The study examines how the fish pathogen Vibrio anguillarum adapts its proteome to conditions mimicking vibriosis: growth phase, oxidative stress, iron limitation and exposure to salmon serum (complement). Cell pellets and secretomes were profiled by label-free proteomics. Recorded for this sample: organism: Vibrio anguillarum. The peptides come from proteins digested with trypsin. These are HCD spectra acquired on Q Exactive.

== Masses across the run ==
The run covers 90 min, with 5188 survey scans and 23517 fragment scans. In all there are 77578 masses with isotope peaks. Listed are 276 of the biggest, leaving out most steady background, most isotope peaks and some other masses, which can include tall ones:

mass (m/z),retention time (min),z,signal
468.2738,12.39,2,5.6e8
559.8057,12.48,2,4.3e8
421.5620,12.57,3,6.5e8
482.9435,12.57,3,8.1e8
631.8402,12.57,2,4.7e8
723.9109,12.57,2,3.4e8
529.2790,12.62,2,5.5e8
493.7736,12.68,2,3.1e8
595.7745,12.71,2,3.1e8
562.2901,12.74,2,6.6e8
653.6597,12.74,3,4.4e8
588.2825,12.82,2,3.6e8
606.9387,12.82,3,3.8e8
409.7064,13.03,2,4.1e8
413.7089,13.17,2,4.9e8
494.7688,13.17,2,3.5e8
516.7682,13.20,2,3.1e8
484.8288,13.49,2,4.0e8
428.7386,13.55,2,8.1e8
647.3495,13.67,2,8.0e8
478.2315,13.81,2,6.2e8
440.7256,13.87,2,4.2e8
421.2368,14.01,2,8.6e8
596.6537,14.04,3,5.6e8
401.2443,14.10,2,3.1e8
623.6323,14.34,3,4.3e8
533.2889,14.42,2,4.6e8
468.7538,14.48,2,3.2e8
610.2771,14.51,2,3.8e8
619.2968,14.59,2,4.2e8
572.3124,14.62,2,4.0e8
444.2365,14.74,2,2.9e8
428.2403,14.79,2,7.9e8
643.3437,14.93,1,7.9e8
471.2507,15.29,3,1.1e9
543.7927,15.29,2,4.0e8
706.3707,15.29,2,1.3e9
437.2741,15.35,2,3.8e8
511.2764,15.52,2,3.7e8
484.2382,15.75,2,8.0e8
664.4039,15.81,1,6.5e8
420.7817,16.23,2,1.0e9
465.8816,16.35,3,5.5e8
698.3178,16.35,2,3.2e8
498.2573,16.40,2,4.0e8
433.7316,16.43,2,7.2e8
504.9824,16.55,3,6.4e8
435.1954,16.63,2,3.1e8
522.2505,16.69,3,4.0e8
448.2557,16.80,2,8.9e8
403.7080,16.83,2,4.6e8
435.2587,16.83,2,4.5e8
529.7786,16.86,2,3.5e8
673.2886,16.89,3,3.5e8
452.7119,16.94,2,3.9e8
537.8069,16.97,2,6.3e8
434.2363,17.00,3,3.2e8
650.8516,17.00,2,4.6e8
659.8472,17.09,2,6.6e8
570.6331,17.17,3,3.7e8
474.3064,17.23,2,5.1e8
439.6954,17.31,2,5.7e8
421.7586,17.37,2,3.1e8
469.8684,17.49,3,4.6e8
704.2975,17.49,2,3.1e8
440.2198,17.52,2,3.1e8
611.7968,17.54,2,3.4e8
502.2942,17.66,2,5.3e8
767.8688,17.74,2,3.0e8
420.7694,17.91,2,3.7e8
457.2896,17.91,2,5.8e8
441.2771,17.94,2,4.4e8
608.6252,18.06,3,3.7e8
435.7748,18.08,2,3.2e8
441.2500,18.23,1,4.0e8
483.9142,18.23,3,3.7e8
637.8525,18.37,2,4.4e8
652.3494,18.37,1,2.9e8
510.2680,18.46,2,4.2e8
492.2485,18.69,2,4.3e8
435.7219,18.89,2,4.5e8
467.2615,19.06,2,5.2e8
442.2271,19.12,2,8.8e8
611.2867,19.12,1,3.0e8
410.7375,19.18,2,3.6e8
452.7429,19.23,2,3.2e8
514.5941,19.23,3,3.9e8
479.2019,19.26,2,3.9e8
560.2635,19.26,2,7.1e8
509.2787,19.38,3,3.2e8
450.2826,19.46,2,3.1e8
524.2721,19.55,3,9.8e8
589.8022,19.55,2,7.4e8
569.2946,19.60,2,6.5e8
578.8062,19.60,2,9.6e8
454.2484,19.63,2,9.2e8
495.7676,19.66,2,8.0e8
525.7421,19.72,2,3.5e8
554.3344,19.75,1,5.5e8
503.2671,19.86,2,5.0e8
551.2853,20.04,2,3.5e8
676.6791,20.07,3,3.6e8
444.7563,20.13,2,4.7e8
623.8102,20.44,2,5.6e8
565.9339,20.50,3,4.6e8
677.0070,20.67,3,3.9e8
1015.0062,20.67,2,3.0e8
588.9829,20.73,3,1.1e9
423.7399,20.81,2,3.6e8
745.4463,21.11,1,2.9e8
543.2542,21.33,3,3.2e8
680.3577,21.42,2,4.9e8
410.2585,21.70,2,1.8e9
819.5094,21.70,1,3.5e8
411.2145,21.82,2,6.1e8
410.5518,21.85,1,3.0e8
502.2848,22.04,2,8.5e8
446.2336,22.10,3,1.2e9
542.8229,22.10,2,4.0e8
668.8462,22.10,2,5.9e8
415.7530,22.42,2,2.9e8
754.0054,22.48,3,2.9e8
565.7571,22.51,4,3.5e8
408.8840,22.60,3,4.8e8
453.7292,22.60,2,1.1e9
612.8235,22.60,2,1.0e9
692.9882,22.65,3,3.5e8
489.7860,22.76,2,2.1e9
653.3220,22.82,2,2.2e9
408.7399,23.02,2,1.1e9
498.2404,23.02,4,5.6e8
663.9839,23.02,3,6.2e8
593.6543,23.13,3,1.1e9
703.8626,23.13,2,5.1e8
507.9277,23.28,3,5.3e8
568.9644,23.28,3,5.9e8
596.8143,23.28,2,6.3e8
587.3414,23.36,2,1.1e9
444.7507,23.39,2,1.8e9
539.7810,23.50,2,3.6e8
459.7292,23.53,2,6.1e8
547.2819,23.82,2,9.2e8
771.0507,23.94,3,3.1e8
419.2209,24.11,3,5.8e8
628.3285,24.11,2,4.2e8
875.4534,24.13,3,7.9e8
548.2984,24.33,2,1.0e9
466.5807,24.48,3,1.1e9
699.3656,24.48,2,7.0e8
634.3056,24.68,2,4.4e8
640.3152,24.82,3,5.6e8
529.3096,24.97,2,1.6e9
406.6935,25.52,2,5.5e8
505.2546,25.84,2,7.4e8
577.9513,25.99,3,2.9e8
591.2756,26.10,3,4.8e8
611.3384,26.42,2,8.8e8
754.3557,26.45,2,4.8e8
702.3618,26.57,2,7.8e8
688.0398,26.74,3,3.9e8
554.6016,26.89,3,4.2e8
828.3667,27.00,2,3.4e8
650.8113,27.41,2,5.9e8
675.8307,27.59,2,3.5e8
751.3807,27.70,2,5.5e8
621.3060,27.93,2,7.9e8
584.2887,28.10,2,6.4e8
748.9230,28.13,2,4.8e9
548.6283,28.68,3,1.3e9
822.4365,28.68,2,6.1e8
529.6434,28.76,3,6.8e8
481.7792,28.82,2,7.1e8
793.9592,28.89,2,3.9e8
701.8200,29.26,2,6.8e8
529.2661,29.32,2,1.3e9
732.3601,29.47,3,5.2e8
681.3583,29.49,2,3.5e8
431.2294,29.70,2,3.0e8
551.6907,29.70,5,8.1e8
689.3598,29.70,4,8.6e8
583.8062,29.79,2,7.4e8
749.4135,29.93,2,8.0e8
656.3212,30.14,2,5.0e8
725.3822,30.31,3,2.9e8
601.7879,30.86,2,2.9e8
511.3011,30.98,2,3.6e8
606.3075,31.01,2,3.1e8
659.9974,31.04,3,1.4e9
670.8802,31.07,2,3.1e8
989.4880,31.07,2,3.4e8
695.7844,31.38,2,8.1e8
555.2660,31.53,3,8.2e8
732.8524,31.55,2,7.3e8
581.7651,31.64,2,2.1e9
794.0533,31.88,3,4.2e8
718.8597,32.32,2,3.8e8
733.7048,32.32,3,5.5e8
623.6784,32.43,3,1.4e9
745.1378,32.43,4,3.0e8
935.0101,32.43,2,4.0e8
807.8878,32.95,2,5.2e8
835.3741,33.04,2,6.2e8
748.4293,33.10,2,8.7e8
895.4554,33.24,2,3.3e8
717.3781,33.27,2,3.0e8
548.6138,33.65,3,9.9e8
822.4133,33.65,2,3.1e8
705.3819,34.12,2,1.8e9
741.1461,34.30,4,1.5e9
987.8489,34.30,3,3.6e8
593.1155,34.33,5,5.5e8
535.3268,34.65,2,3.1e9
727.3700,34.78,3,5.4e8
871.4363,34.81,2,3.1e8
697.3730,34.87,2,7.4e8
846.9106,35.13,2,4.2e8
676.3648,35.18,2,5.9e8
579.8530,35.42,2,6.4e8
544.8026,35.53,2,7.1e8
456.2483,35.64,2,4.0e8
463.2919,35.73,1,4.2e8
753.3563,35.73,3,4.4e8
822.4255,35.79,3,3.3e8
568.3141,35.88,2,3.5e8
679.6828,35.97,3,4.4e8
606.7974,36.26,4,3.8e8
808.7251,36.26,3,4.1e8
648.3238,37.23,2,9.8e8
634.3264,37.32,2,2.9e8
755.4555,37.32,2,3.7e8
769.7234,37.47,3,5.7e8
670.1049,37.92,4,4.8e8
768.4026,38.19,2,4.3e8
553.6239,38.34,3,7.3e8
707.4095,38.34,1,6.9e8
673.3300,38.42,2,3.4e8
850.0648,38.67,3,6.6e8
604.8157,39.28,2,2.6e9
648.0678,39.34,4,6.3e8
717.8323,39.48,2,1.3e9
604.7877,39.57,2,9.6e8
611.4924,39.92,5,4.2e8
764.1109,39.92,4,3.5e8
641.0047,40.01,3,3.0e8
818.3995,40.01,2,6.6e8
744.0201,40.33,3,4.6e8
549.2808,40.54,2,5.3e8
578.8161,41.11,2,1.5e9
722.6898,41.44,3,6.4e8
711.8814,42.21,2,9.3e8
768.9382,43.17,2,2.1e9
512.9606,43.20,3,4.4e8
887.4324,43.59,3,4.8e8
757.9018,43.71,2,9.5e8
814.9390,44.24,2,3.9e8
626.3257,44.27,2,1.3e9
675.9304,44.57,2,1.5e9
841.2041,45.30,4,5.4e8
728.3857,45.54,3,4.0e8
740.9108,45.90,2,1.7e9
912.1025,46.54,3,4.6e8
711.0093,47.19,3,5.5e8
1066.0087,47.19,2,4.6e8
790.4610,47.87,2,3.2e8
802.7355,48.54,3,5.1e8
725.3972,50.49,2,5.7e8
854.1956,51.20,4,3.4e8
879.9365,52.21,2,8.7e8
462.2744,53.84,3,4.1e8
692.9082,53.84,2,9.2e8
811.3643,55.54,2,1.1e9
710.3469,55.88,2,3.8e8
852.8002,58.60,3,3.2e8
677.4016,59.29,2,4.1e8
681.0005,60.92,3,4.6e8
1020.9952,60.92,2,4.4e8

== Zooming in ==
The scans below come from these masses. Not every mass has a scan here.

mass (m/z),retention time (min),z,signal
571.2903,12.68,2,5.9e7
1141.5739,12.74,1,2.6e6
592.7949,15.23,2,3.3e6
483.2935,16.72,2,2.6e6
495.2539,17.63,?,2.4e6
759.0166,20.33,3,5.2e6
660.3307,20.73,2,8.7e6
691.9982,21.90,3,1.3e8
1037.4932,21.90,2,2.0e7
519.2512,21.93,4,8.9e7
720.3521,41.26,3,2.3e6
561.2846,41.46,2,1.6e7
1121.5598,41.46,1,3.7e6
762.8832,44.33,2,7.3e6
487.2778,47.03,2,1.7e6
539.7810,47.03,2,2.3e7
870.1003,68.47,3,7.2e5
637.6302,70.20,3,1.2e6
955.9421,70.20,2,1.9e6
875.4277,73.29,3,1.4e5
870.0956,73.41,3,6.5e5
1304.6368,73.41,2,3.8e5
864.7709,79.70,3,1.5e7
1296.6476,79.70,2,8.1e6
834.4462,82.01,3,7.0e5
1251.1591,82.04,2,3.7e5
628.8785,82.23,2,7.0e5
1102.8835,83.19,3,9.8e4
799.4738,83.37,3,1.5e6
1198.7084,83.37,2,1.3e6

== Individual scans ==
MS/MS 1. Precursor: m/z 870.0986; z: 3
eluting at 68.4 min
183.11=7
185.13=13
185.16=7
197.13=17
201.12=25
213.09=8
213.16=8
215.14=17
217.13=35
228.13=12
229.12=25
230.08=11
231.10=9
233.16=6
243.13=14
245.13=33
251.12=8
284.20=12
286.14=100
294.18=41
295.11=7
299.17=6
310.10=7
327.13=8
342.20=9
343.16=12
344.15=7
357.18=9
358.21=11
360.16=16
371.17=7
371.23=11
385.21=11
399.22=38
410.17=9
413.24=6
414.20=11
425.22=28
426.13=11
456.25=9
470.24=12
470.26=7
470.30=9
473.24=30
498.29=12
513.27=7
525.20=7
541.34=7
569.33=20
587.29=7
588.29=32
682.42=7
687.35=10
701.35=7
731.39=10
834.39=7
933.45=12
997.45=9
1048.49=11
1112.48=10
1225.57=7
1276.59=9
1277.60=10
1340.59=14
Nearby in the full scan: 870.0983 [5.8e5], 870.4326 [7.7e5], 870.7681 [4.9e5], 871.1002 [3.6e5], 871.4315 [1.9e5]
Hits:
- GVEIVAINDPFIDLDYM[Oxidation]VYMFK: 99%
Peak identities: 294.18 [y2]; 425.22 [y3]; 588.29 [y4]; 687.35 [y5]; 834.39 [y6]; 997.45 [y7]; 1112.48 [y8]; 1225.57 [y9]; 1340.59 [y10]; 286.14 [b3]; 399.22 [b4]; 498.29 [b5]; 569.33 [b6]; 682.42 [b7]; 933.45 [y7-CH4SO]; 1048.49 [y8-CH4SO]; 1276.59 [y10-CH4SO]; 371.23 [a4]; 470.30 [a5]; 541.34 [a6]; 284.20 [int(IVA)]; 299.17 [int(AIN)]; 327.13 [int(NDP)]; 342.20 [int(VEI)]; 343.16 [int(IND)]; 344.15 [int(DLD)]; 358.21 [int(PFI)]; 360.16 [int(DPF)]; 410.17 [int(YM[Oxidation]V)]; 413.24 [int(EIVA)]; 414.20 [int(AIND)]; 426.13 [int(DYM[Oxidation])]; 473.24 [int(DPFI)]; 525.20 [int(DYM[Oxidation]V)]; 701.35 [int(PFIDLD)]; 1277.60 [y10-CH4SO isotope]

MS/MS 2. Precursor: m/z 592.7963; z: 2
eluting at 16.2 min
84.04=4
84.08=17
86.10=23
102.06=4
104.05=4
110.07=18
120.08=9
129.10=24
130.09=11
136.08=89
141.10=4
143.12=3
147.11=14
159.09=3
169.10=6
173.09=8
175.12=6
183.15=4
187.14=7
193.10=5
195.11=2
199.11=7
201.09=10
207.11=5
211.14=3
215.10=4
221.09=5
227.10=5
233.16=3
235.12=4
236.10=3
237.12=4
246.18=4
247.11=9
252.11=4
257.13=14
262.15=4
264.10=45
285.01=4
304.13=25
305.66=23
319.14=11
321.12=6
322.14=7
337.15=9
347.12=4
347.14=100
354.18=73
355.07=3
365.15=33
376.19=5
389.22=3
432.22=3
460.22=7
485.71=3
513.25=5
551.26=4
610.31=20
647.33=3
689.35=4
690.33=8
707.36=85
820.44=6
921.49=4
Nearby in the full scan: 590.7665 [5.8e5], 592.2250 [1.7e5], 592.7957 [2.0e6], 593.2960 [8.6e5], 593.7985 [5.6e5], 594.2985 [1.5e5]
Hits:
- [Carbamyl]-GYTLPPHNSR: 85%
Peak identities: 175.12 [y1]; 262.15 [y2]; 376.19 [y3]; 513.25 [y4]; 610.31 [y5]; 305.66 [y5 2+]; 707.36 [y6]; 354.18 [y6 2+]; 820.44 [y7]; 921.49 [y8]; 264.10 [b2]; 365.15 [b3]; 689.35 [y6-H2O]; 690.33 [y6-NH3]; 347.14 [b3-H2O]; 460.22 [b4-H2O]; 236.10 [a2]; 337.15 [a3]; 183.15 [int(LP-CO)]; 195.11 [int(PP)]; 211.14 [int(LP)]; 235.12 [int(PH)]; 252.11 [int(HN)]; 86.10 [imm L/I]; 110.07 [imm H]; 136.08 [imm Y]

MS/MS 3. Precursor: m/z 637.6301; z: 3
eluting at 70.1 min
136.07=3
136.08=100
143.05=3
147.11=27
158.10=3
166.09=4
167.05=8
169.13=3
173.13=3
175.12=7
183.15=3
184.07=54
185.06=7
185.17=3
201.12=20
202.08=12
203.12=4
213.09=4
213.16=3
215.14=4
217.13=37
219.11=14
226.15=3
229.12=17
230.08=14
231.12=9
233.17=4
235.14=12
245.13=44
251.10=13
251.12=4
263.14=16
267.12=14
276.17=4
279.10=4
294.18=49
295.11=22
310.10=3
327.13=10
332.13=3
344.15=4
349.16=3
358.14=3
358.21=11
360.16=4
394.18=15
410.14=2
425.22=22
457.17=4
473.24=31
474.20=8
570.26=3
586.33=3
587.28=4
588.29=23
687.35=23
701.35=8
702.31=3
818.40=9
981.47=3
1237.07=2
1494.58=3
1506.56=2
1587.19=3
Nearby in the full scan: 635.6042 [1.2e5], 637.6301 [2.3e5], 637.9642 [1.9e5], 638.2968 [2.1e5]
Against scan 1, this peptide measures about 697.41 Da lighter. Recurring here: scan 1's y2, y3, y4 and y5.
Hits:
- NDPFIDLDYMVYMFK: 99%
Peak identities: 147.11 [y1]; 294.18 [y2]; 425.22 [y3]; 588.29 [y4]; 687.35 [y5]; 818.40 [y6]; 230.08 [b2]; 327.13 [b3]; 474.20 [b4]; 587.28 [b5]; 702.31 [b6]; 276.17 [y2-H2O]; 310.10 [b3-NH3]; 457.17 [b4-NH3]; 570.26 [b5-NH3]; 202.08 [a2]; 201.12 [int(ID-CO)]; 203.12 [int(MV-CO)]; 213.09 [int(DP)]; 217.13 [int(PF-CO)]; 229.12 [int(ID)]; 231.12 [int(MV)]; 235.14 [int(VY-CO)]; 245.13 [int(PF)]; 251.10 [int(DY-CO)]; 263.14 [int(VY)]; 267.12 [int(YM-CO)]; 279.10 [int(DY)]; 295.11 [int(YM)]; 344.15 [int(DLD)]; 358.21 [int(PFI)]; 360.16 [int(DPF)]; 394.18 [int(YMV)]; 410.14 [int(DYM)]; 473.24 [int(DPFI)]; 586.33 [int(PFIDL)]; 701.35 [int(PFIDLD)]; 136.08 [imm Y]

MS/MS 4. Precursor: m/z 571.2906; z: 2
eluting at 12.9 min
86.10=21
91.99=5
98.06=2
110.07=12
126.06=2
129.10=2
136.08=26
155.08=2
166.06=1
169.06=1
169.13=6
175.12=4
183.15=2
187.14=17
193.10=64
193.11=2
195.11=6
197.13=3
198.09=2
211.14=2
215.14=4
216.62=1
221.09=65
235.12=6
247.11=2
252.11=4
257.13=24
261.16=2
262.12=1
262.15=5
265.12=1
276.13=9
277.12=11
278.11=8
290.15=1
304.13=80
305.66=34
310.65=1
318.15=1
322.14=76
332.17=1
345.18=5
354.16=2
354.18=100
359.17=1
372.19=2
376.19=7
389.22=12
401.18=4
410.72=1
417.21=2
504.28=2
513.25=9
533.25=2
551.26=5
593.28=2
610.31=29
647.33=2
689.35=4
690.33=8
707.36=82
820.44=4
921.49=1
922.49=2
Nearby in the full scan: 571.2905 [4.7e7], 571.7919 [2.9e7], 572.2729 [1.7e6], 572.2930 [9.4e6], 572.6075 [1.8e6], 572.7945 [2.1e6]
Compared with scan 2, the neutral mass is about 43.01 Da lighter. Shared peaks include that scan's y3, y4, y5, y5 2+, y6, y6 2+, y7 and y8. Shifted by that mass: that scan's b2 to 221.09, b3 to 322.14.
Hits:
- GYTLPPHNSR: 99%
Peak identities: 175.12 [y1]; 262.15 [y2]; 376.19 [y3]; 513.25 [y4]; 610.31 [y5]; 305.66 [y5 2+]; 707.36 [y6]; 354.18 [y6 2+]; 820.44 [y7]; 410.72 [y7 2+]; 921.49 [y8]; 221.09 [b2]; 322.14 [b3]; 359.17 [y3-NH3]; 593.28 [y5-NH3]; 689.35 [y6-H2O]; 690.33 [y6-NH3]; 345.18 [y6-H2O 2+]; 304.13 [b3-H2O]; 417.21 [b4-H2O]; 193.10 [a2]; 183.15 [int(LP-CO)]; 187.14 [int(TL-CO)]; 195.11 [int(PP)]; 197.13 [int(TL-H2O)]; 211.14 [int(LP)]; 215.14 [int(TL)]; 235.12 [int(PH)]; 247.11 [int(YT-H2O)]; 252.11 [int(HN)]; 265.12 [int(YT)]; 332.17 [int(PPH)]; 533.25 [int(PPHNS)]; 86.10 [imm L/I]; 110.07 [imm H]; 136.08 [imm Y]; 922.49 [y8 isotope]

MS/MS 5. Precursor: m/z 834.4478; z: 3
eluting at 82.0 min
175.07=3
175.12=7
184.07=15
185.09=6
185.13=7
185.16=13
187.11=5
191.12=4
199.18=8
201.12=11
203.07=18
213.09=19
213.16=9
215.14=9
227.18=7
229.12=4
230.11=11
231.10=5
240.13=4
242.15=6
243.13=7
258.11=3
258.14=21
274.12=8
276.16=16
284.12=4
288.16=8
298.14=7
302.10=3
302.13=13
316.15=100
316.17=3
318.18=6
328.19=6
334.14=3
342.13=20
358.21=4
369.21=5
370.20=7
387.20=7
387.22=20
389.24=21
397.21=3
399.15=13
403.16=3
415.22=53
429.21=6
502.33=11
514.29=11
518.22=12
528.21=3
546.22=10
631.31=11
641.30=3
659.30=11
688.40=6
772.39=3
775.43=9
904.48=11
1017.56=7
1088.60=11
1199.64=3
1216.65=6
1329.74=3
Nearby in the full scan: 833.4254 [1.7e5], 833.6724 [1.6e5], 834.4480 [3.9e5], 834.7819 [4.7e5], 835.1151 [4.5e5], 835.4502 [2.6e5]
Hits:
- SDLVVPDEGFLLQALESWIIEK: 99%
Peak identities: 276.16 [y2]; 389.24 [y3]; 502.33 [y4]; 688.40 [y5]; 775.43 [y6]; 904.48 [y7]; 1017.56 [y8]; 1088.60 [y9]; 1216.65 [y10]; 1329.74 [y11]; 203.07 [b2]; 316.15 [b3]; 415.22 [b4]; 514.29 [b5]; 258.14 [y2-H2O]; 1199.64 [y10-NH3]; 298.14 [b3-H2O]; 397.21 [b4-H2O]; 175.07 [a2]; 288.16 [a3]; 387.22 [a4]; 185.09 [int(PD-CO)]; 185.13 [int(AL)]; 185.16 [int(LV-CO)]; 199.18 [int(LL-CO)]; 201.12 [int(DL-CO)]; 213.09 [int(PD)]; 213.16 [int(LV)]; 215.14 [int(LE-CO)]; 227.18 [int(LL)]; 229.12 [int(DL)]; 242.15 [int(LQ)]; 243.13 [int(LE)]; 274.12 [int(SW)]; 302.10 [int(DEG)]; 318.18 [int(GFL)]; 328.19 [int(DLV)]; 334.14 [int(EGF)]; 342.13 [int(PDE)]; 387.20 [int(SWI)]; 399.15 [int(PDEG)]; 403.16 [int(ESW)]; 546.22 [int(PDEGF)]; 659.30 [int(PDEGFL)]

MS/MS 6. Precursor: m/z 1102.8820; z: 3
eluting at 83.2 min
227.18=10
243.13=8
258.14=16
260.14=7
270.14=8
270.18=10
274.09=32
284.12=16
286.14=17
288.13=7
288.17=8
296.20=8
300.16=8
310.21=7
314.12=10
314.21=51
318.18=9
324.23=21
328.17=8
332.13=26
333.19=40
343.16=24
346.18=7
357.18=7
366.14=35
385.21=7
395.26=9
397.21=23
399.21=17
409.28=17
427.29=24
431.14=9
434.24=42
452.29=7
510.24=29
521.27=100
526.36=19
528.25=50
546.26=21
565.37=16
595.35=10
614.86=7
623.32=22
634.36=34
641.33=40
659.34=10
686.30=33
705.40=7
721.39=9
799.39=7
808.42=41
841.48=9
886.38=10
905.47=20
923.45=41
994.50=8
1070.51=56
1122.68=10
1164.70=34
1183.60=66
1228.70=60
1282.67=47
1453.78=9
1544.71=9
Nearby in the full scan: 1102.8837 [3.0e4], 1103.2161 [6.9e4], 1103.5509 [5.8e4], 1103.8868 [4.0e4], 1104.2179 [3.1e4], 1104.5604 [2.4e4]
Hits:
- EAMLTILNDLAEDDYFGIVLFDSSISTWK: 99%
Peak identities: 333.19 [y2]; 434.24 [y3]; 521.27 [y4]; 634.36 [y5]; 721.39 [y6]; 808.42 [y7]; 923.45 [y8]; 1070.51 [y9]; 1183.60 [y10]; 1282.67 [y11]; 332.13 [b3]; 546.26 [b5]; 659.34 [b6]; 1544.71 [b14]; 314.12 [b3-H2O]; 528.25 [b5-H2O]; 641.33 [b6-H2O]; 227.18 [int(IL)]; 260.14 [int(TW-CO)]; 270.18 [int(GIV)]; 288.13 [int(TW)]; 300.16 [int(DLA)]; 318.18 [int(FGI)]; 328.17 [int(MLT-H2O)]; 343.16 [int(LND)]; 346.18 [int(MLT)]; 431.14 [int(AEDD)]

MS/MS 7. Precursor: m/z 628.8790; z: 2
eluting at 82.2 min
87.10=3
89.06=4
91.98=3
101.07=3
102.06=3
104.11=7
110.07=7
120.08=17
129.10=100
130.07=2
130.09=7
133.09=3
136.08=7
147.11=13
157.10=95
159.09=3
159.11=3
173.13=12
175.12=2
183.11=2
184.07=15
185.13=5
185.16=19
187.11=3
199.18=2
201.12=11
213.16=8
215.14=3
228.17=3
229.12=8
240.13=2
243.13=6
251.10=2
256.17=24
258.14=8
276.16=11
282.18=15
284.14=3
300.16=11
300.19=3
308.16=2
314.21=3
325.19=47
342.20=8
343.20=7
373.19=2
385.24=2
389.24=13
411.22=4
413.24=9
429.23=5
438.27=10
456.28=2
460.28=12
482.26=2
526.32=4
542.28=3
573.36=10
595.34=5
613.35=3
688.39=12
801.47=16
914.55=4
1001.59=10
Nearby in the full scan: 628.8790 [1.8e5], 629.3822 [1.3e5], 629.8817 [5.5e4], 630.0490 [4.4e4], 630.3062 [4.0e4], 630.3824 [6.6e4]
Hits:
- [Carbamyl]-LVSLLDLALEK: 90%
Peak identities: 147.11 [y1]; 276.16 [y2]; 389.24 [y3]; 460.28 [y4]; 573.36 [y5]; 688.39 [y6]; 801.47 [y7]; 914.55 [y8]; 1001.59 [y9]; 157.10 [b1]; 256.17 [b2]; 343.20 [b3]; 456.28 [b4]; 130.09 [y1-NH3]; 258.14 [y2-H2O]; 325.19 [b3-H2O]; 438.27 [b4-H2O]; 129.10 [a1]; 228.17 [a2]; 159.11 [int(VS-CO)]; 173.13 [int(SL-CO)]; 183.11 [int(SL-H2O)]; 185.13 [int(LA)]; 187.11 [int(VS)]; 201.12 [int(SL)]; 215.14 [int(LE-CO)]; 229.12 [int(LD)]; 243.13 [int(LE)]; 282.18 [int(VSL-H2O)]; 300.16 [int(DLA)]; 300.19 [int(VSL)]; 314.21 [int(SLL)]; 342.20 [int(LLD)]; 413.24 [int(LDLA)]; 429.23 [int(SLLD)]; 102.06 [imm E]

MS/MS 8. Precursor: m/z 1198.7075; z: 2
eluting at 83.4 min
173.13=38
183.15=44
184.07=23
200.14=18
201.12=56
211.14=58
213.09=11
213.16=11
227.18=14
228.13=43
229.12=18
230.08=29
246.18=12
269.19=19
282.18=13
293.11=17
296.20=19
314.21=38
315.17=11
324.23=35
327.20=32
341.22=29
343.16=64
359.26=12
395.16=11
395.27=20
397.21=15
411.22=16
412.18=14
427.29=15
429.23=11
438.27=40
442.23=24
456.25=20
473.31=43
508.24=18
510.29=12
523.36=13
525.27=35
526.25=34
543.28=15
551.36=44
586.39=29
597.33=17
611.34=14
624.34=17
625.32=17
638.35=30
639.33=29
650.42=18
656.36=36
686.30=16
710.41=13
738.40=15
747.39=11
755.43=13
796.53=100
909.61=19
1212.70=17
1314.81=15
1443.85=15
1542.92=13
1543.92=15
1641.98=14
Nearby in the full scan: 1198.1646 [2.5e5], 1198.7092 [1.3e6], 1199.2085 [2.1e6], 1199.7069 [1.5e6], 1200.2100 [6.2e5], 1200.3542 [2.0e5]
Hits:
- SLIDNLVVVEYELLPIINLVK: 99%
Peak identities: 246.18 [y2]; 359.26 [y3]; 473.31 [y4]; 586.39 [y5]; 796.53 [y7]; 909.61 [y8]; 1314.81 [y11]; 1443.85 [y12]; 1542.92 [y13]; 1641.98 [y14]; 201.12 [b2]; 314.21 [b3]; 429.23 [b4]; 543.28 [b5]; 656.36 [b6]; 755.43 [b7]; 296.20 [b3-H2O]; 411.22 [b4-H2O]; 525.27 [b5-H2O]; 526.25 [b5-NH3]; 638.35 [b6-H2O]; 639.33 [b6-NH3]; 738.40 [b7-NH3]; 173.13 [a2]; 183.15 [int(LP-CO)]; 200.14 [int(NL-CO)]; 211.14 [int(LP)]; 213.16 [int(LV)]; 227.18 [int(LI)]; 228.13 [int(NL)]; 229.12 [int(ID)]; 230.08 [int(DN)]; 293.11 [int(EY)]; 324.23 [int(LLP)]; 327.20 [int(NLV)]; 341.22 [int(IIN)]; 343.16 [int(IDN)]; 438.27 [int(PIIN)]; 442.23 [int(DNLV)]; 456.25 [int(LIDN)]; 551.36 [int(PIINL)]; 650.42 [int(PIINLV)]; 1543.92 [y13 isotope]

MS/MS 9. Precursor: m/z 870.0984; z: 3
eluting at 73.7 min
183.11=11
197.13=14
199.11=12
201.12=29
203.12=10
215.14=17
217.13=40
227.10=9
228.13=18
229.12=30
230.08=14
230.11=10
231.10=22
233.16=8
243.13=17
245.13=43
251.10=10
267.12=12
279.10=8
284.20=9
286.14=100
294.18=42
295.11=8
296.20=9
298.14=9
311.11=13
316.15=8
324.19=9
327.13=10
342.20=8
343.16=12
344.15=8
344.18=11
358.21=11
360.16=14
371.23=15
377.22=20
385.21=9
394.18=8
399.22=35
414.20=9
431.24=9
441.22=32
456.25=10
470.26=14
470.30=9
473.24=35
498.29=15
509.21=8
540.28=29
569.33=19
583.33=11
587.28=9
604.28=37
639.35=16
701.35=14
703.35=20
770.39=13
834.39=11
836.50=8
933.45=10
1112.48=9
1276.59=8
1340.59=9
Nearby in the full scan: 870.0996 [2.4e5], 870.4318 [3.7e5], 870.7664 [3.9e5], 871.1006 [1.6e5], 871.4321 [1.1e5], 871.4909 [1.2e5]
The same precursor as scan 1, but 5 min later. A modification may sit on another residue here, which would move the fragments between the two sites. The peaks in common include that scan's b3, b4, b5, b6, y2, y6, y8 and y10.
Hits:
- GVEIVAINDPFIDLDYMVYM[Oxidation]FK: 99%
Peak identities: 294.18 [y2]; 441.22 [y3]; 604.28 [y4]; 703.35 [y5]; 834.39 [y6]; 1112.48 [y8]; 1340.59 [y10]; 286.14 [b3]; 399.22 [b4]; 498.29 [b5]; 569.33 [b6]; 377.22 [y3-CH4SO]; 540.28 [y4-CH4SO]; 639.35 [y5-CH4SO]; 770.39 [y6-CH4SO]; 933.45 [y7-CH4SO]; 1276.59 [y10-CH4SO]; 371.23 [a4]; 470.30 [a5]; 284.20 [int(IVA)]; 324.19 [int(VEI-H2O)]; 327.13 [int(NDP)]; 342.20 [int(VEI)]; 343.16 [int(IND)]; 344.15 [int(DLD)]; 358.21 [int(PFI)]; 360.16 [int(DPF)]; 394.18 [int(YMV)]; 414.20 [int(AIND)]; 473.24 [int(DPFI)]; 509.21 [int(DYMV)]; 701.35 [int(PFIDLD)]

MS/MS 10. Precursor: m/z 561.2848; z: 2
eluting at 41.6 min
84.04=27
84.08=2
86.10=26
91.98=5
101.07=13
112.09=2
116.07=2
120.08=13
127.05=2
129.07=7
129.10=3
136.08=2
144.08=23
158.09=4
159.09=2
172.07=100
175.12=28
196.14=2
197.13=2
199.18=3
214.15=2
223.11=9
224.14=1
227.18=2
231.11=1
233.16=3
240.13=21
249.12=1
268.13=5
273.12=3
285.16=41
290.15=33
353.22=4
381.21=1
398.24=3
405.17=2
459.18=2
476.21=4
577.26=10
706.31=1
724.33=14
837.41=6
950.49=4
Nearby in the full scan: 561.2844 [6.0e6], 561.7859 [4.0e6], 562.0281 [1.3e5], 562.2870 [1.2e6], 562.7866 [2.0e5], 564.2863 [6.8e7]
Hits:
- [Carbamyl]-QLLFTADDR: 90%
Peak identities: 175.12 [y1]; 290.15 [y2]; 405.17 [y3]; 476.21 [y4]; 577.26 [y5]; 724.33 [y6]; 837.41 [y7]; 950.49 [y8]; 172.07 [b1]; 285.16 [b2]; 398.24 [b3]; 158.09 [y1-NH3]; 273.12 [y2-NH3]; 459.18 [y4-NH3]; 706.31 [y6-H2O]; 268.13 [b2-NH3]; 381.21 [b3-NH3]; 144.08 [a1]; 199.18 [int(LL-CO)]; 227.18 [int(LL)]; 231.11 [int(FT-H2O)]; 249.12 [int(FT)]; 84.04 [imm Q-NH3]; 86.10 [imm L/I]; 101.07 [imm Q]; 112.09 [imm R-NH3]; 120.08 [imm F]

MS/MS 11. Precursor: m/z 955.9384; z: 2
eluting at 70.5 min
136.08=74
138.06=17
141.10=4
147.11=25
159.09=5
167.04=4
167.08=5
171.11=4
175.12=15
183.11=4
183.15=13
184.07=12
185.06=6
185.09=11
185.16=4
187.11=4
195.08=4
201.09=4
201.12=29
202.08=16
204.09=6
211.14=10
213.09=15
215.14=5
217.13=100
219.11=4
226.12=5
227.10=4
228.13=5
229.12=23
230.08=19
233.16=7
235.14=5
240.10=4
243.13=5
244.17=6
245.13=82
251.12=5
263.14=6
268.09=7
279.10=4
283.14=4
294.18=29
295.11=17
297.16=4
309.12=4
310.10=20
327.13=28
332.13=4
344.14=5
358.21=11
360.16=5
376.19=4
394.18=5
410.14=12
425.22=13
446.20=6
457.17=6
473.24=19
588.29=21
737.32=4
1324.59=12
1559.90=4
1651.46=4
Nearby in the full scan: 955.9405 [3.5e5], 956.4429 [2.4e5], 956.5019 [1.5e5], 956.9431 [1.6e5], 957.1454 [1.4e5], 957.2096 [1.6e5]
Same neutral mass as scan 3, in a different charge state and at about the same time. Shared peaks include scan 3's b2, b3, y1, y2, y3 and y4.
Hits:
- NDPFIDLDYMVYMFK: 99%
Peak identities: 147.11 [y1]; 294.18 [y2]; 425.22 [y3]; 588.29 [y4]; 1324.59 [y10]; 230.08 [b2]; 327.13 [b3]; 309.12 [b3-H2O]; 310.10 [b3-NH3]; 457.17 [b4-NH3]; 202.08 [a2]; 344.14 [int(DLD)]; 358.21 [int(PFI)]; 360.16 [int(DPF)]; 376.19 [int(FID)]; 394.18 [int(YMV)]; 410.14 [int(DYM)]; 473.24 [int(DPFI)]; 136.08 [imm Y]

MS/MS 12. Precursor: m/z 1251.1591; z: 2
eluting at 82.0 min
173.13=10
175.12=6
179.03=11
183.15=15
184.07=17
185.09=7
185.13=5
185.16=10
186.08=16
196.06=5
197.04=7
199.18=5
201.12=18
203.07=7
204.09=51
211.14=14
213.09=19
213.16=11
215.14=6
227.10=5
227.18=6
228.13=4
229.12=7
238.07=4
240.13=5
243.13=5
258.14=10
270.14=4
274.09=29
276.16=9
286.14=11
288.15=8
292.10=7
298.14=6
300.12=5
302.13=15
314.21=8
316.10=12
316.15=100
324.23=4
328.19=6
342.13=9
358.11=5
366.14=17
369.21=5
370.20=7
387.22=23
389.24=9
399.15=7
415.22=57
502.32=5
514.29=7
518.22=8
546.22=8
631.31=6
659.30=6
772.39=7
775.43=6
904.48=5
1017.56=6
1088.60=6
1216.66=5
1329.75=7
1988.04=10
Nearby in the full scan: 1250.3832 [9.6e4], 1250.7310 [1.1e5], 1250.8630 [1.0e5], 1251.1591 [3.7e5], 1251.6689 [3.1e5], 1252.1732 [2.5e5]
The same neutral mass as scan 5, in a different charge state and at about the same time. The peaks in common include that scan's y3, y4, y6, y7, y8, y9, y10 and y11.
Hits:
- SDLVVPDEGFLLQALESWIIEK: 99%
Peak identities: 276.16 [y2]; 389.24 [y3]; 502.32 [y4]; 775.43 [y6]; 904.48 [y7]; 1017.56 [y8]; 1088.60 [y9]; 1216.66 [y10]; 1329.75 [y11]; 1988.04 [y17]; 203.07 [b2]; 316.15 [b3]; 415.22 [b4]; 514.29 [b5]; 258.14 [y2-H2O]; 298.14 [b3-H2O]; 288.15 [a3]; 387.22 [a4]; 328.19 [int(DLV)]; 342.13 [int(PDE)]; 399.15 [int(PDEG)]; 546.22 [int(PDEGF)]; 659.30 [int(PDEGFL)]

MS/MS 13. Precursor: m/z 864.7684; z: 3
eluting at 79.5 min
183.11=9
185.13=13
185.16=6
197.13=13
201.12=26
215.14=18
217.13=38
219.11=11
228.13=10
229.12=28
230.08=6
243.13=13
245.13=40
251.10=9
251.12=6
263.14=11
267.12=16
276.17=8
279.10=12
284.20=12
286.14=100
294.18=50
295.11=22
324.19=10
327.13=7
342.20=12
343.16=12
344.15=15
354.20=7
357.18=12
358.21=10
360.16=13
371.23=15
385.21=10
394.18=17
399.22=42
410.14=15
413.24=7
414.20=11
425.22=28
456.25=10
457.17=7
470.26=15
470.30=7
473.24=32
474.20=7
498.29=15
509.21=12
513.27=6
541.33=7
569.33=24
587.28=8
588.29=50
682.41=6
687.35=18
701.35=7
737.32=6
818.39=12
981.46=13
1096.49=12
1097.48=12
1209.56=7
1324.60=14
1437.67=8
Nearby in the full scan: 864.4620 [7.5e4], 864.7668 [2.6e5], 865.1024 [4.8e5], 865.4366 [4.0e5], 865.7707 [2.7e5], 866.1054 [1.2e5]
Against scan 9, the neutral mass is about 15.99 Da lighter. Recurring here: that scan's b3, b4, b5, b6 and y2. Shifted by that mass: that scan's y3 to 425.22, y4 to 588.29, y5 to 687.35, y6 to 818.39, y8 to 1096.49.
Hits:
- GVEIVAINDPFIDLDYMVYMFK: 99%
Peak identities: 294.18 [y2]; 425.22 [y3]; 588.29 [y4]; 687.35 [y5]; 818.39 [y6]; 981.46 [y7]; 1096.49 [y8]; 1209.56 [y9]; 1324.60 [y10]; 1437.67 [y11]; 286.14 [b3]; 399.22 [b4]; 498.29 [b5]; 569.33 [b6]; 682.41 [b7]; 276.17 [y2-H2O]; 371.23 [a4]; 470.30 [a5]; 541.33 [a6]; 284.20 [int(IVA)]; 324.19 [int(VEI-H2O)]; 327.13 [int(NDP)]; 342.20 [int(VEI)]; 343.16 [int(IND)]; 344.15 [int(DLD)]; 358.21 [int(PFI)]; 360.16 [int(DPF)]; 394.18 [int(YMV)]; 410.14 [int(DYM)]; 413.24 [int(EIVA)]; 414.20 [int(AIND)]; 473.24 [int(DPFI)]; 474.20 [int(NDPF)]; 509.21 [int(DYMV)]; 701.35 [int(PFIDLD)]; 1097.48 [y8 isotope]

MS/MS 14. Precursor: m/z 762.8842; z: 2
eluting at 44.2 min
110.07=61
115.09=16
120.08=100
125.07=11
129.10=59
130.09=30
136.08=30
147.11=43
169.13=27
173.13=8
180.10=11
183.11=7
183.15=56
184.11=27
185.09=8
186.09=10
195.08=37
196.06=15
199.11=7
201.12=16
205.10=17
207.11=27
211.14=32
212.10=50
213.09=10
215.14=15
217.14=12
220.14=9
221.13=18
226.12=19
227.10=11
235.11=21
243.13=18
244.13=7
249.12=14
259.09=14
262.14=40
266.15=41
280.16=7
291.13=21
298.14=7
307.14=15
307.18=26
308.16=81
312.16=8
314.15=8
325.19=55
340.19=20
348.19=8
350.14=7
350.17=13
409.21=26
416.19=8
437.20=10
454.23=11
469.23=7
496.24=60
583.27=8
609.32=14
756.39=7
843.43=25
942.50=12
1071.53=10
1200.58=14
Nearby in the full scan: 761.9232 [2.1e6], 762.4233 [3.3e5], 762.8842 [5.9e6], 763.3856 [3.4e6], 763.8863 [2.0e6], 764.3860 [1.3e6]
Hits:
- NPLEEVSFISFDK: 99%
Peak identities: 147.11 [y1]; 262.14 [y2]; 409.21 [y3]; 496.24 [y4]; 609.32 [y5]; 756.39 [y6]; 843.43 [y7]; 942.50 [y8]; 1071.53 [y9]; 1200.58 [y10]; 212.10 [b2]; 325.19 [b3]; 454.23 [b4]; 583.27 [b5]; 129.10 [y1-H2O]; 130.09 [y1-NH3]; 244.13 [y2-H2O]; 195.08 [b2-NH3]; 307.18 [b3-H2O]; 308.16 [b3-NH3]; 437.20 [b4-NH3]; 184.11 [a2]; 173.13 [int(IS-CO)]; 183.11 [int(IS-H2O)]; 183.15 [int(PL-CO)]; 201.12 [int(IS)]; 207.11 [int(SF-CO)]; 211.14 [int(PL)]; 215.14 [int(LE-CO)]; 235.11 [int(SF)]; 243.13 [int(LE)]; 259.09 [int(EE)]; 340.19 [int(PLE)]; 348.19 [int(SFI)]; 350.14 [int(SFD)]; 469.23 [int(PLEE)]; 120.08 [imm F]

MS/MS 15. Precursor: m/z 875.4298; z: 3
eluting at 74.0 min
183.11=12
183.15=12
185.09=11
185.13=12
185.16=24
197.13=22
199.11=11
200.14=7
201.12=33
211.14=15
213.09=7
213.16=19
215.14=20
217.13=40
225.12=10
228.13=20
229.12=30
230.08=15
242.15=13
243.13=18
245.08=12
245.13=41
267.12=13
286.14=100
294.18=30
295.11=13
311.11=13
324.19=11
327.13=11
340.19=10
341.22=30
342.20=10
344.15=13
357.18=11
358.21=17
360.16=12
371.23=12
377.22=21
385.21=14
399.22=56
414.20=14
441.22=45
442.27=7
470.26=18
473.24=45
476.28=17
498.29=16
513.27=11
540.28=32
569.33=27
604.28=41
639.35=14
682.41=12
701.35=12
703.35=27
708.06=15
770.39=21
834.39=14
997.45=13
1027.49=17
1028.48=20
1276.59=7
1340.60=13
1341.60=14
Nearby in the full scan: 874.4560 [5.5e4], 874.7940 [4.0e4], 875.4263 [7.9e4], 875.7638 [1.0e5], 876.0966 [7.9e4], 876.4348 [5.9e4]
Against scan 1, this peptide measures about 15.99 Da heavier. Recurring here: that scan's b4, b5, b6, b7, y2, y6, y7 and y10. Shifted by that mass: scan 1's y3 to 441.22, y4 to 604.28, y5 to 703.35.
Hits:
- GVEIVAINDP[Oxidation]FIDLDYMVYM[Oxidation]FK: 98%
Peak identities: 294.18 [y2]; 441.22 [y3]; 604.28 [y4]; 703.35 [y5]; 834.39 [y6]; 997.45 [y7]; 1340.60 [y10]; 1028.48 [y16 2+]; 286.14 [b3]; 399.22 [b4]; 498.29 [b5]; 569.33 [b6]; 682.41 [b7]; 377.22 [y3-CH4SO]; 540.28 [y4-CH4SO]; 639.35 [y5-CH4SO]; 1276.59 [y10-CH4SO]; 371.23 [a4]; 324.19 [int(VEI-H2O)]; 342.20 [int(VEI)]; 344.15 [int(DLD)]; 414.20 [int(AIND)]; 1341.60 [y10 isotope]

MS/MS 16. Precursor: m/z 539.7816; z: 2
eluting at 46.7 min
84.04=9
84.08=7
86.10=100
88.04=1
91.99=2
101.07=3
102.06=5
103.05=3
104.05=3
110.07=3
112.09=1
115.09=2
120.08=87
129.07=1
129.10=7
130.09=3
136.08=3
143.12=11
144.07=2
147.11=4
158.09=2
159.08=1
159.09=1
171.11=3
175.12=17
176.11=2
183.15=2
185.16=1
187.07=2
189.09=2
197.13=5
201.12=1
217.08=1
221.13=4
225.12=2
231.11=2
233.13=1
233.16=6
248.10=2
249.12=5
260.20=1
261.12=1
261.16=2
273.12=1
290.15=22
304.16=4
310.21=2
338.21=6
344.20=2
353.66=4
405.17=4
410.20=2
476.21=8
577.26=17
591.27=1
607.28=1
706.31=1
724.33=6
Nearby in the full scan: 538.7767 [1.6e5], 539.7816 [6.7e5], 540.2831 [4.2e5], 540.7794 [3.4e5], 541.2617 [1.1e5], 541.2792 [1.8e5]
Compared with scan 10, the neutral mass is about 43.01 Da lighter. Recurring here: scan 10's y1, y2, y3, y4, y5 and y6.
Hits:
- QLLFTADDR: 99%
Peak identities: 175.12 [y1]; 290.15 [y2]; 405.17 [y3]; 476.21 [y4]; 577.26 [y5]; 724.33 [y6]; 158.09 [y1-NH3]; 273.12 [y2-NH3]; 706.31 [y6-H2O]; 353.66 [y6-H2O 2+]; 410.20 [y7-H2O 2+]; 225.12 [b2-NH3]; 338.21 [b3-NH3]; 101.07 [a1]; 159.08 [int(AD-CO)]; 187.07 [int(AD)]; 221.13 [int(FT-CO)]; 231.11 [int(FT-H2O)]; 233.16 [int(LF-CO)]; 249.12 [int(FT)]; 261.16 [int(LF)]; 84.04 [imm Q-NH3]; 86.10 [imm L/I]; 88.04 [imm D]; 112.09 [imm R-NH3]; 120.08 [imm F]

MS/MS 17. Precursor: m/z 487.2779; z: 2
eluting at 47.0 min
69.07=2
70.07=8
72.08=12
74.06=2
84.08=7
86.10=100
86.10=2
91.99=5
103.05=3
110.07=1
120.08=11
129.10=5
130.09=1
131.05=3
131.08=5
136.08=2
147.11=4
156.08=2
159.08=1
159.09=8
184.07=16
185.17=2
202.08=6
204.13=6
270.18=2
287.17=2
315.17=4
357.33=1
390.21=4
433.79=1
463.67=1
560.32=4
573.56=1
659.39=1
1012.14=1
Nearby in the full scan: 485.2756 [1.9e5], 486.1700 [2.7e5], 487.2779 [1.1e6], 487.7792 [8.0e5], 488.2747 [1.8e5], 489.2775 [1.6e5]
Hits:
- [Carbamyl]-SAIVGLWGK: 90%
Peak identities: 147.11 [y1]; 204.13 [y2]; 390.21 [y3]; 560.32 [y5]; 659.39 [y6]; 131.05 [b1]; 202.08 [b2]; 315.17 [b3]; 129.10 [y1-H2O]; 130.09 [y1-NH3]; 184.07 [b2-H2O]; 103.05 [a1]; 287.17 [a3]; 270.18 [int(IVG)]; 72.08 [imm V]; 84.08 [imm K-NH3]; 86.10 [imm L/I]; 159.09 [imm W]

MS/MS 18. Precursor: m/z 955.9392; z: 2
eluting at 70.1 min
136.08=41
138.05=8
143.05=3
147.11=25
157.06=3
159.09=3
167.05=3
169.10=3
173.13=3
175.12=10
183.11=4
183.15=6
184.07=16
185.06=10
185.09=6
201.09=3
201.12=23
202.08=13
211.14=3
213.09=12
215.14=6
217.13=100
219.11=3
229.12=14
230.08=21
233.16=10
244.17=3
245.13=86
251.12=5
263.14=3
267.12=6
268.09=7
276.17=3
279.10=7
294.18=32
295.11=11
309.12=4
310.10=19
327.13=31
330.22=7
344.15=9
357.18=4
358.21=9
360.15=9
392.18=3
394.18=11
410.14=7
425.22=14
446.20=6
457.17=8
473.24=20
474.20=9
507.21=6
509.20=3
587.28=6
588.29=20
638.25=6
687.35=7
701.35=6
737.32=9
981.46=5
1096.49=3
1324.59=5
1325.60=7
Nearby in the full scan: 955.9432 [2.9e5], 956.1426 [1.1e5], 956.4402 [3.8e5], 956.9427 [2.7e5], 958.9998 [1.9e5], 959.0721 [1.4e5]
The same precursor as scan 11 and at about the same time. Shared peaks include that scan's b2, b3, y1, y2, y3, y4 and y10.
Hits:
- NDPFIDLDYMVYMFK: 99%
Peak identities: 147.11 [y1]; 294.18 [y2]; 425.22 [y3]; 588.29 [y4]; 687.35 [y5]; 981.46 [y7]; 1096.49 [y8]; 1324.59 [y10]; 230.08 [b2]; 327.13 [b3]; 474.20 [b4]; 587.28 [b5]; 276.17 [y2-H2O]; 309.12 [b3-H2O]; 310.10 [b3-NH3]; 457.17 [b4-NH3]; 202.08 [a2]; 446.20 [a4]; 344.15 [int(DLD)]; 358.21 [int(PFI)]; 360.15 [int(DPF)]; 392.18 [int(LDY)]; 394.18 [int(YMV)]; 410.14 [int(DYM)]; 473.24 [int(DPFI)]; 507.21 [int(DLDY)]; 509.20 [int(DYMV)]; 701.35 [int(PFIDLD)]; 136.08 [imm Y]; 1325.60 [y10 isotope]

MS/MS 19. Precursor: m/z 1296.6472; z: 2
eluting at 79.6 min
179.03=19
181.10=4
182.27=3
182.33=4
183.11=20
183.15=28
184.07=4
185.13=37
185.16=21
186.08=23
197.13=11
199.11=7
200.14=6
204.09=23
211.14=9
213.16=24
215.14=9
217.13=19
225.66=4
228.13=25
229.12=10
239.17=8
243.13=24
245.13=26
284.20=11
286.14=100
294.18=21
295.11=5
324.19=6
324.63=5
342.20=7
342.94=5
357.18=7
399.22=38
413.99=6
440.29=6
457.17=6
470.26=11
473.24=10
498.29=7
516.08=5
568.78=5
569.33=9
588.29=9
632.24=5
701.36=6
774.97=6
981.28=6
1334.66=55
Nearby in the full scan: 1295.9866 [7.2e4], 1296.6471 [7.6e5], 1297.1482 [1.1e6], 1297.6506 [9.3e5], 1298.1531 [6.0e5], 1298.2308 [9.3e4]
Same neutral mass as scan 13, at another charge and at about the same time. Recurring here: that scan's b3, b4, b5, b6, y2 and y4.
Hits:
- GVEIVAINDPFIDLDYMVYMFK: 90%
Peak identities: 294.18 [y2]; 588.29 [y4]; 286.14 [b3]; 399.22 [b4]; 498.29 [b5]; 569.33 [b6]; 284.20 [int(IVA)]; 324.19 [int(VEI-H2O)]; 342.20 [int(VEI)]; 473.24 [int(DPFI)]

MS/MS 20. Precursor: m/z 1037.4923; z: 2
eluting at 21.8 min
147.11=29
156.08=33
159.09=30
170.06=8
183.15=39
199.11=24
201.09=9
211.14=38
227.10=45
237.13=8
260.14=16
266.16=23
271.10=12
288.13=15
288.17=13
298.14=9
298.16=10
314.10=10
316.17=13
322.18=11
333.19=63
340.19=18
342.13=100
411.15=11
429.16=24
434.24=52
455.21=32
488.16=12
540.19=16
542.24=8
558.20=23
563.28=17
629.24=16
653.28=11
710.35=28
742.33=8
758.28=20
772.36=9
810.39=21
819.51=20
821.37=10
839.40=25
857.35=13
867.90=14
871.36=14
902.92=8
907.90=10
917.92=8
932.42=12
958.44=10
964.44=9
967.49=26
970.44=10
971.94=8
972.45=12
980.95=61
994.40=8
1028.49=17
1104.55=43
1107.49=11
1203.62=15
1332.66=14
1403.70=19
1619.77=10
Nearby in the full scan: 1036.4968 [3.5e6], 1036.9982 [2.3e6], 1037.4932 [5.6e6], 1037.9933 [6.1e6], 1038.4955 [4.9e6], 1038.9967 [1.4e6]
Hits:
- LPEDSEAEVHKEFETWK: 99%
Peak identities: 147.11 [y1]; 333.19 [y2]; 434.24 [y3]; 563.28 [y4]; 710.35 [y5]; 839.40 [y6]; 967.49 [y7]; 1104.55 [y8]; 1203.62 [y9]; 1332.66 [y10]; 1403.70 [y11]; 1619.77 [y13]; 810.39 [y13 2+]; 867.90 [y14 2+]; 932.42 [y15 2+]; 980.95 [y16 2+]; 211.14 [b2]; 340.19 [b3]; 455.21 [b4]; 542.24 [b5]; 742.33 [b7]; 871.36 [b8]; 970.44 [b9]; 1107.49 [b10]; 964.44 [b16 2+]; 316.17 [y2-NH3]; 971.94 [y16-H2O 2+]; 322.18 [b3-H2O]; 653.28 [b6-H2O]; 183.15 [a2]; 1028.49 [precursor-H2O 2+]; 199.11 [int(PE-CO)]; 201.09 [int(EA)]; 227.10 [int(PE)]; 237.13 [int(VH)]; 260.14 [int(TW-CO)]; 266.16 [int(HK)]; 288.13 [int(TW)]; 342.13 [int(PED)]; 429.16 [int(PEDS)]; 558.20 [int(PEDSE)]; 629.24 [int(PEDSEA)]; 159.09 [imm W]; 972.45 [y16-H2O 2+ isotope]

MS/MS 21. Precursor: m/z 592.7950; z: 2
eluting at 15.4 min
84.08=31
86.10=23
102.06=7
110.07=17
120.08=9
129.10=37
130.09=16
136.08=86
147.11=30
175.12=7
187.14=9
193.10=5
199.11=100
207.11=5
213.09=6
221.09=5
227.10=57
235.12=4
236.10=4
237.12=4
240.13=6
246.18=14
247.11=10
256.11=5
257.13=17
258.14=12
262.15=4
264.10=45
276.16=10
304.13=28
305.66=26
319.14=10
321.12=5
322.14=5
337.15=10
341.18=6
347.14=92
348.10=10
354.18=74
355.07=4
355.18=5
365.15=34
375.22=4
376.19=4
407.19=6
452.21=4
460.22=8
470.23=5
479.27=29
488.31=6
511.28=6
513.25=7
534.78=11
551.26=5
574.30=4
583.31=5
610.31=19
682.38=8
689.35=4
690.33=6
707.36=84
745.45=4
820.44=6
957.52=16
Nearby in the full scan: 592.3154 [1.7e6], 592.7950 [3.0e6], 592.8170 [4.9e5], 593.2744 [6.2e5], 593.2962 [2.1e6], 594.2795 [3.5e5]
Same precursor as scan 2. The peaks in common include that scan's y2, y3, y4, y5, y5 2+, y6, y6 2+ and y7.
Hits:
- [Carbamyl]-GYTLPPHNSR: 85%
Peak identities: 175.12 [y1]; 262.15 [y2]; 376.19 [y3]; 513.25 [y4]; 610.31 [y5]; 305.66 [y5 2+]; 707.36 [y6]; 354.18 [y6 2+]; 820.44 [y7]; 264.10 [b2]; 365.15 [b3]; 689.35 [y6-H2O]; 690.33 [y6-NH3]; 347.14 [b3-H2O]; 460.22 [b4-H2O]; 236.10 [a2]; 337.15 [a3]; 235.12 [int(PH)]; 86.10 [imm L/I]; 110.07 [imm H]; 136.08 [imm Y]

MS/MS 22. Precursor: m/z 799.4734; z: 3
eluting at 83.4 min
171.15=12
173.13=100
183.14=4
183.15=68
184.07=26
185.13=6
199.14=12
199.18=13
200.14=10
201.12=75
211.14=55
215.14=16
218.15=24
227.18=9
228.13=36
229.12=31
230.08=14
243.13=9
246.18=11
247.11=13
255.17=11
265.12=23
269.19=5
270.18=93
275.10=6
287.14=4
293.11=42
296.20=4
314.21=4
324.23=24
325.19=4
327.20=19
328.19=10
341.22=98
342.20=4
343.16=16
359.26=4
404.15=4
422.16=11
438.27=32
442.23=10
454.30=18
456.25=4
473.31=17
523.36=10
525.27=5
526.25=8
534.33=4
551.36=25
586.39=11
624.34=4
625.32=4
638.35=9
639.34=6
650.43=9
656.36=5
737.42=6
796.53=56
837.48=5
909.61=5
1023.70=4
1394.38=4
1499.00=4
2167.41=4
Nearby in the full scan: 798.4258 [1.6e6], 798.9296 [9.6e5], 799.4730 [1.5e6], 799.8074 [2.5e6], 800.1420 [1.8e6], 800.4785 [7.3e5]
The same neutral mass as scan 8, in a different charge state and at about the same time. Recurring here: that scan's b3, b6, y2, y3, y4, y5, y7 and y8.
Hits:
- SLIDNLVVVEYELLPIINLVK: 90%
Peak identities: 246.18 [y2]; 359.26 [y3]; 473.31 [y4]; 586.39 [y5]; 796.53 [y7]; 909.61 [y8]; 201.12 [b2]; 314.21 [b3]; 656.36 [b6]; 296.20 [b3-H2O]; 525.27 [b5-H2O]; 526.25 [b5-NH3]; 638.35 [b6-H2O]; 639.34 [b6-NH3]; 737.42 [b7-H2O]; 837.48 [b8-NH3]; 173.13 [a2]; 324.23 [int(LLP)]; 327.20 [int(NLV)]; 328.19 [int(VVE)]; 341.22 [int(IIN)]; 342.20 [int(LID)]; 343.16 [int(IDN)]; 404.15 [int(EYE-H2O)]; 422.16 [int(EYE)]; 438.27 [int(PIIN)]; 442.23 [int(DNLV)]; 454.30 [int(IINL)]; 456.25 [int(LIDN)]; 551.36 [int(PIINL)]; 650.43 [int(PIINLV)]

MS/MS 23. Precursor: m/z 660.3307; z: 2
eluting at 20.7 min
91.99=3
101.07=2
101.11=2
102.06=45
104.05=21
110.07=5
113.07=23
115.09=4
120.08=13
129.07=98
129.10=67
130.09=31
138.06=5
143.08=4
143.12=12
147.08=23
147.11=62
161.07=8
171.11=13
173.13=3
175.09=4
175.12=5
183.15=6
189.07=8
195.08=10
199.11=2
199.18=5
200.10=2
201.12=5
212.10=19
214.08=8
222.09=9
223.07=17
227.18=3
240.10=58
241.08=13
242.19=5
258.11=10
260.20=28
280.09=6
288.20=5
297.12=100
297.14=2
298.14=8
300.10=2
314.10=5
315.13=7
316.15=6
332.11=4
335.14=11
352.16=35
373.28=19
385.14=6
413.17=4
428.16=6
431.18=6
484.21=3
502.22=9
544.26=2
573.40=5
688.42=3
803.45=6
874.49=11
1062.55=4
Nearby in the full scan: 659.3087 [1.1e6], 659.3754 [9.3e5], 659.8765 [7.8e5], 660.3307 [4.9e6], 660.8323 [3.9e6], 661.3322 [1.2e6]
Hits:
- EQGMADDTVIIK: 99%
Peak identities: 147.11 [y1]; 260.20 [y2]; 373.28 [y3]; 573.40 [y5]; 688.42 [y6]; 803.45 [y7]; 874.49 [y8]; 1062.55 [y10]; 258.11 [b2]; 315.13 [b3]; 129.10 [y1-H2O]; 130.09 [y1-NH3]; 242.19 [y2-H2O]; 240.10 [b2-H2O]; 241.08 [b2-NH3]; 297.12 [b3-H2O]; 428.16 [b4-H2O]; 102.06 [a1]; 161.07 [int(GM-CO)]; 173.13 [int(TV-CO)]; 189.07 [int(GM)]; 199.18 [int(II-CO)]; 201.12 [int(TV)]; 227.18 [int(II)]; 298.14 [int(DTV-H2O)]; 314.10 [int(DDT-H2O)]; 316.15 [int(DTV)]; 332.11 [int(DDT)]; 431.18 [int(DDTV)]; 101.07 [imm Q]; 101.11 [imm K]; 104.05 [imm M]

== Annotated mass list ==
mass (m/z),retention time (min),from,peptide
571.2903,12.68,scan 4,GYTLPPHNSR
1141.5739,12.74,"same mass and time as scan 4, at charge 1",GYTLPPHNSR
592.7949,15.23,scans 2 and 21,[Carbamyl]-GYTLPPHNSR
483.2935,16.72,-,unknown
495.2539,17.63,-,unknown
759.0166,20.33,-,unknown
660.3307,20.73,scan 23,EQGMADDTVIIK
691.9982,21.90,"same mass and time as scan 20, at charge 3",LPEDSEAEVHKEFETWK
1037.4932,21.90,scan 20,LPEDSEAEVHKEFETWK
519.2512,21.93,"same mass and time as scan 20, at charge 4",LPEDSEAEVHKEFETWK
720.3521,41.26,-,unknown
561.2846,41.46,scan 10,[Carbamyl]-QLLFTADDR
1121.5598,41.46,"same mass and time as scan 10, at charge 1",[Carbamyl]-QLLFTADDR
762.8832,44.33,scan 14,NPLEEVSFISFDK
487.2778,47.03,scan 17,[Carbamyl]-SAIVGLWGK
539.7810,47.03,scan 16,QLLFTADDR
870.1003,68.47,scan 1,GVEIVAINDPFIDLDYM[Oxidation]VYMFK
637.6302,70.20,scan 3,NDPFIDLDYMVYMFK
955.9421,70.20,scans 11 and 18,NDPFIDLDYMVYMFK
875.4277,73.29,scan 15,GVEIVAINDP[Oxidation]FIDLDYMVYM[Oxidation]FK
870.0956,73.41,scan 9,GVEIVAINDPFIDLDYMVYM[Oxidation]FK
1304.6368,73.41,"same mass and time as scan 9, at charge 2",GVEIVAINDPFIDLDYMVYM[Oxidation]FK
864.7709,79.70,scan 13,GVEIVAINDPFIDLDYMVYMFK
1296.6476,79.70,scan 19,GVEIVAINDPFIDLDYMVYMFK
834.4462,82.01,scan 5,SDLVVPDEGFLLQALESWIIEK
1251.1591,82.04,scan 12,SDLVVPDEGFLLQALESWIIEK
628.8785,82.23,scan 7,[Carbamyl]-LVSLLDLALEK
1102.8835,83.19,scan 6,EAMLTILNDLAEDDYFGIVLFDSSISTWK
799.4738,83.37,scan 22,SLIDNLVVVEYELLPIINLVK
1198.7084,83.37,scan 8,SLIDNLVVVEYELLPIINLVK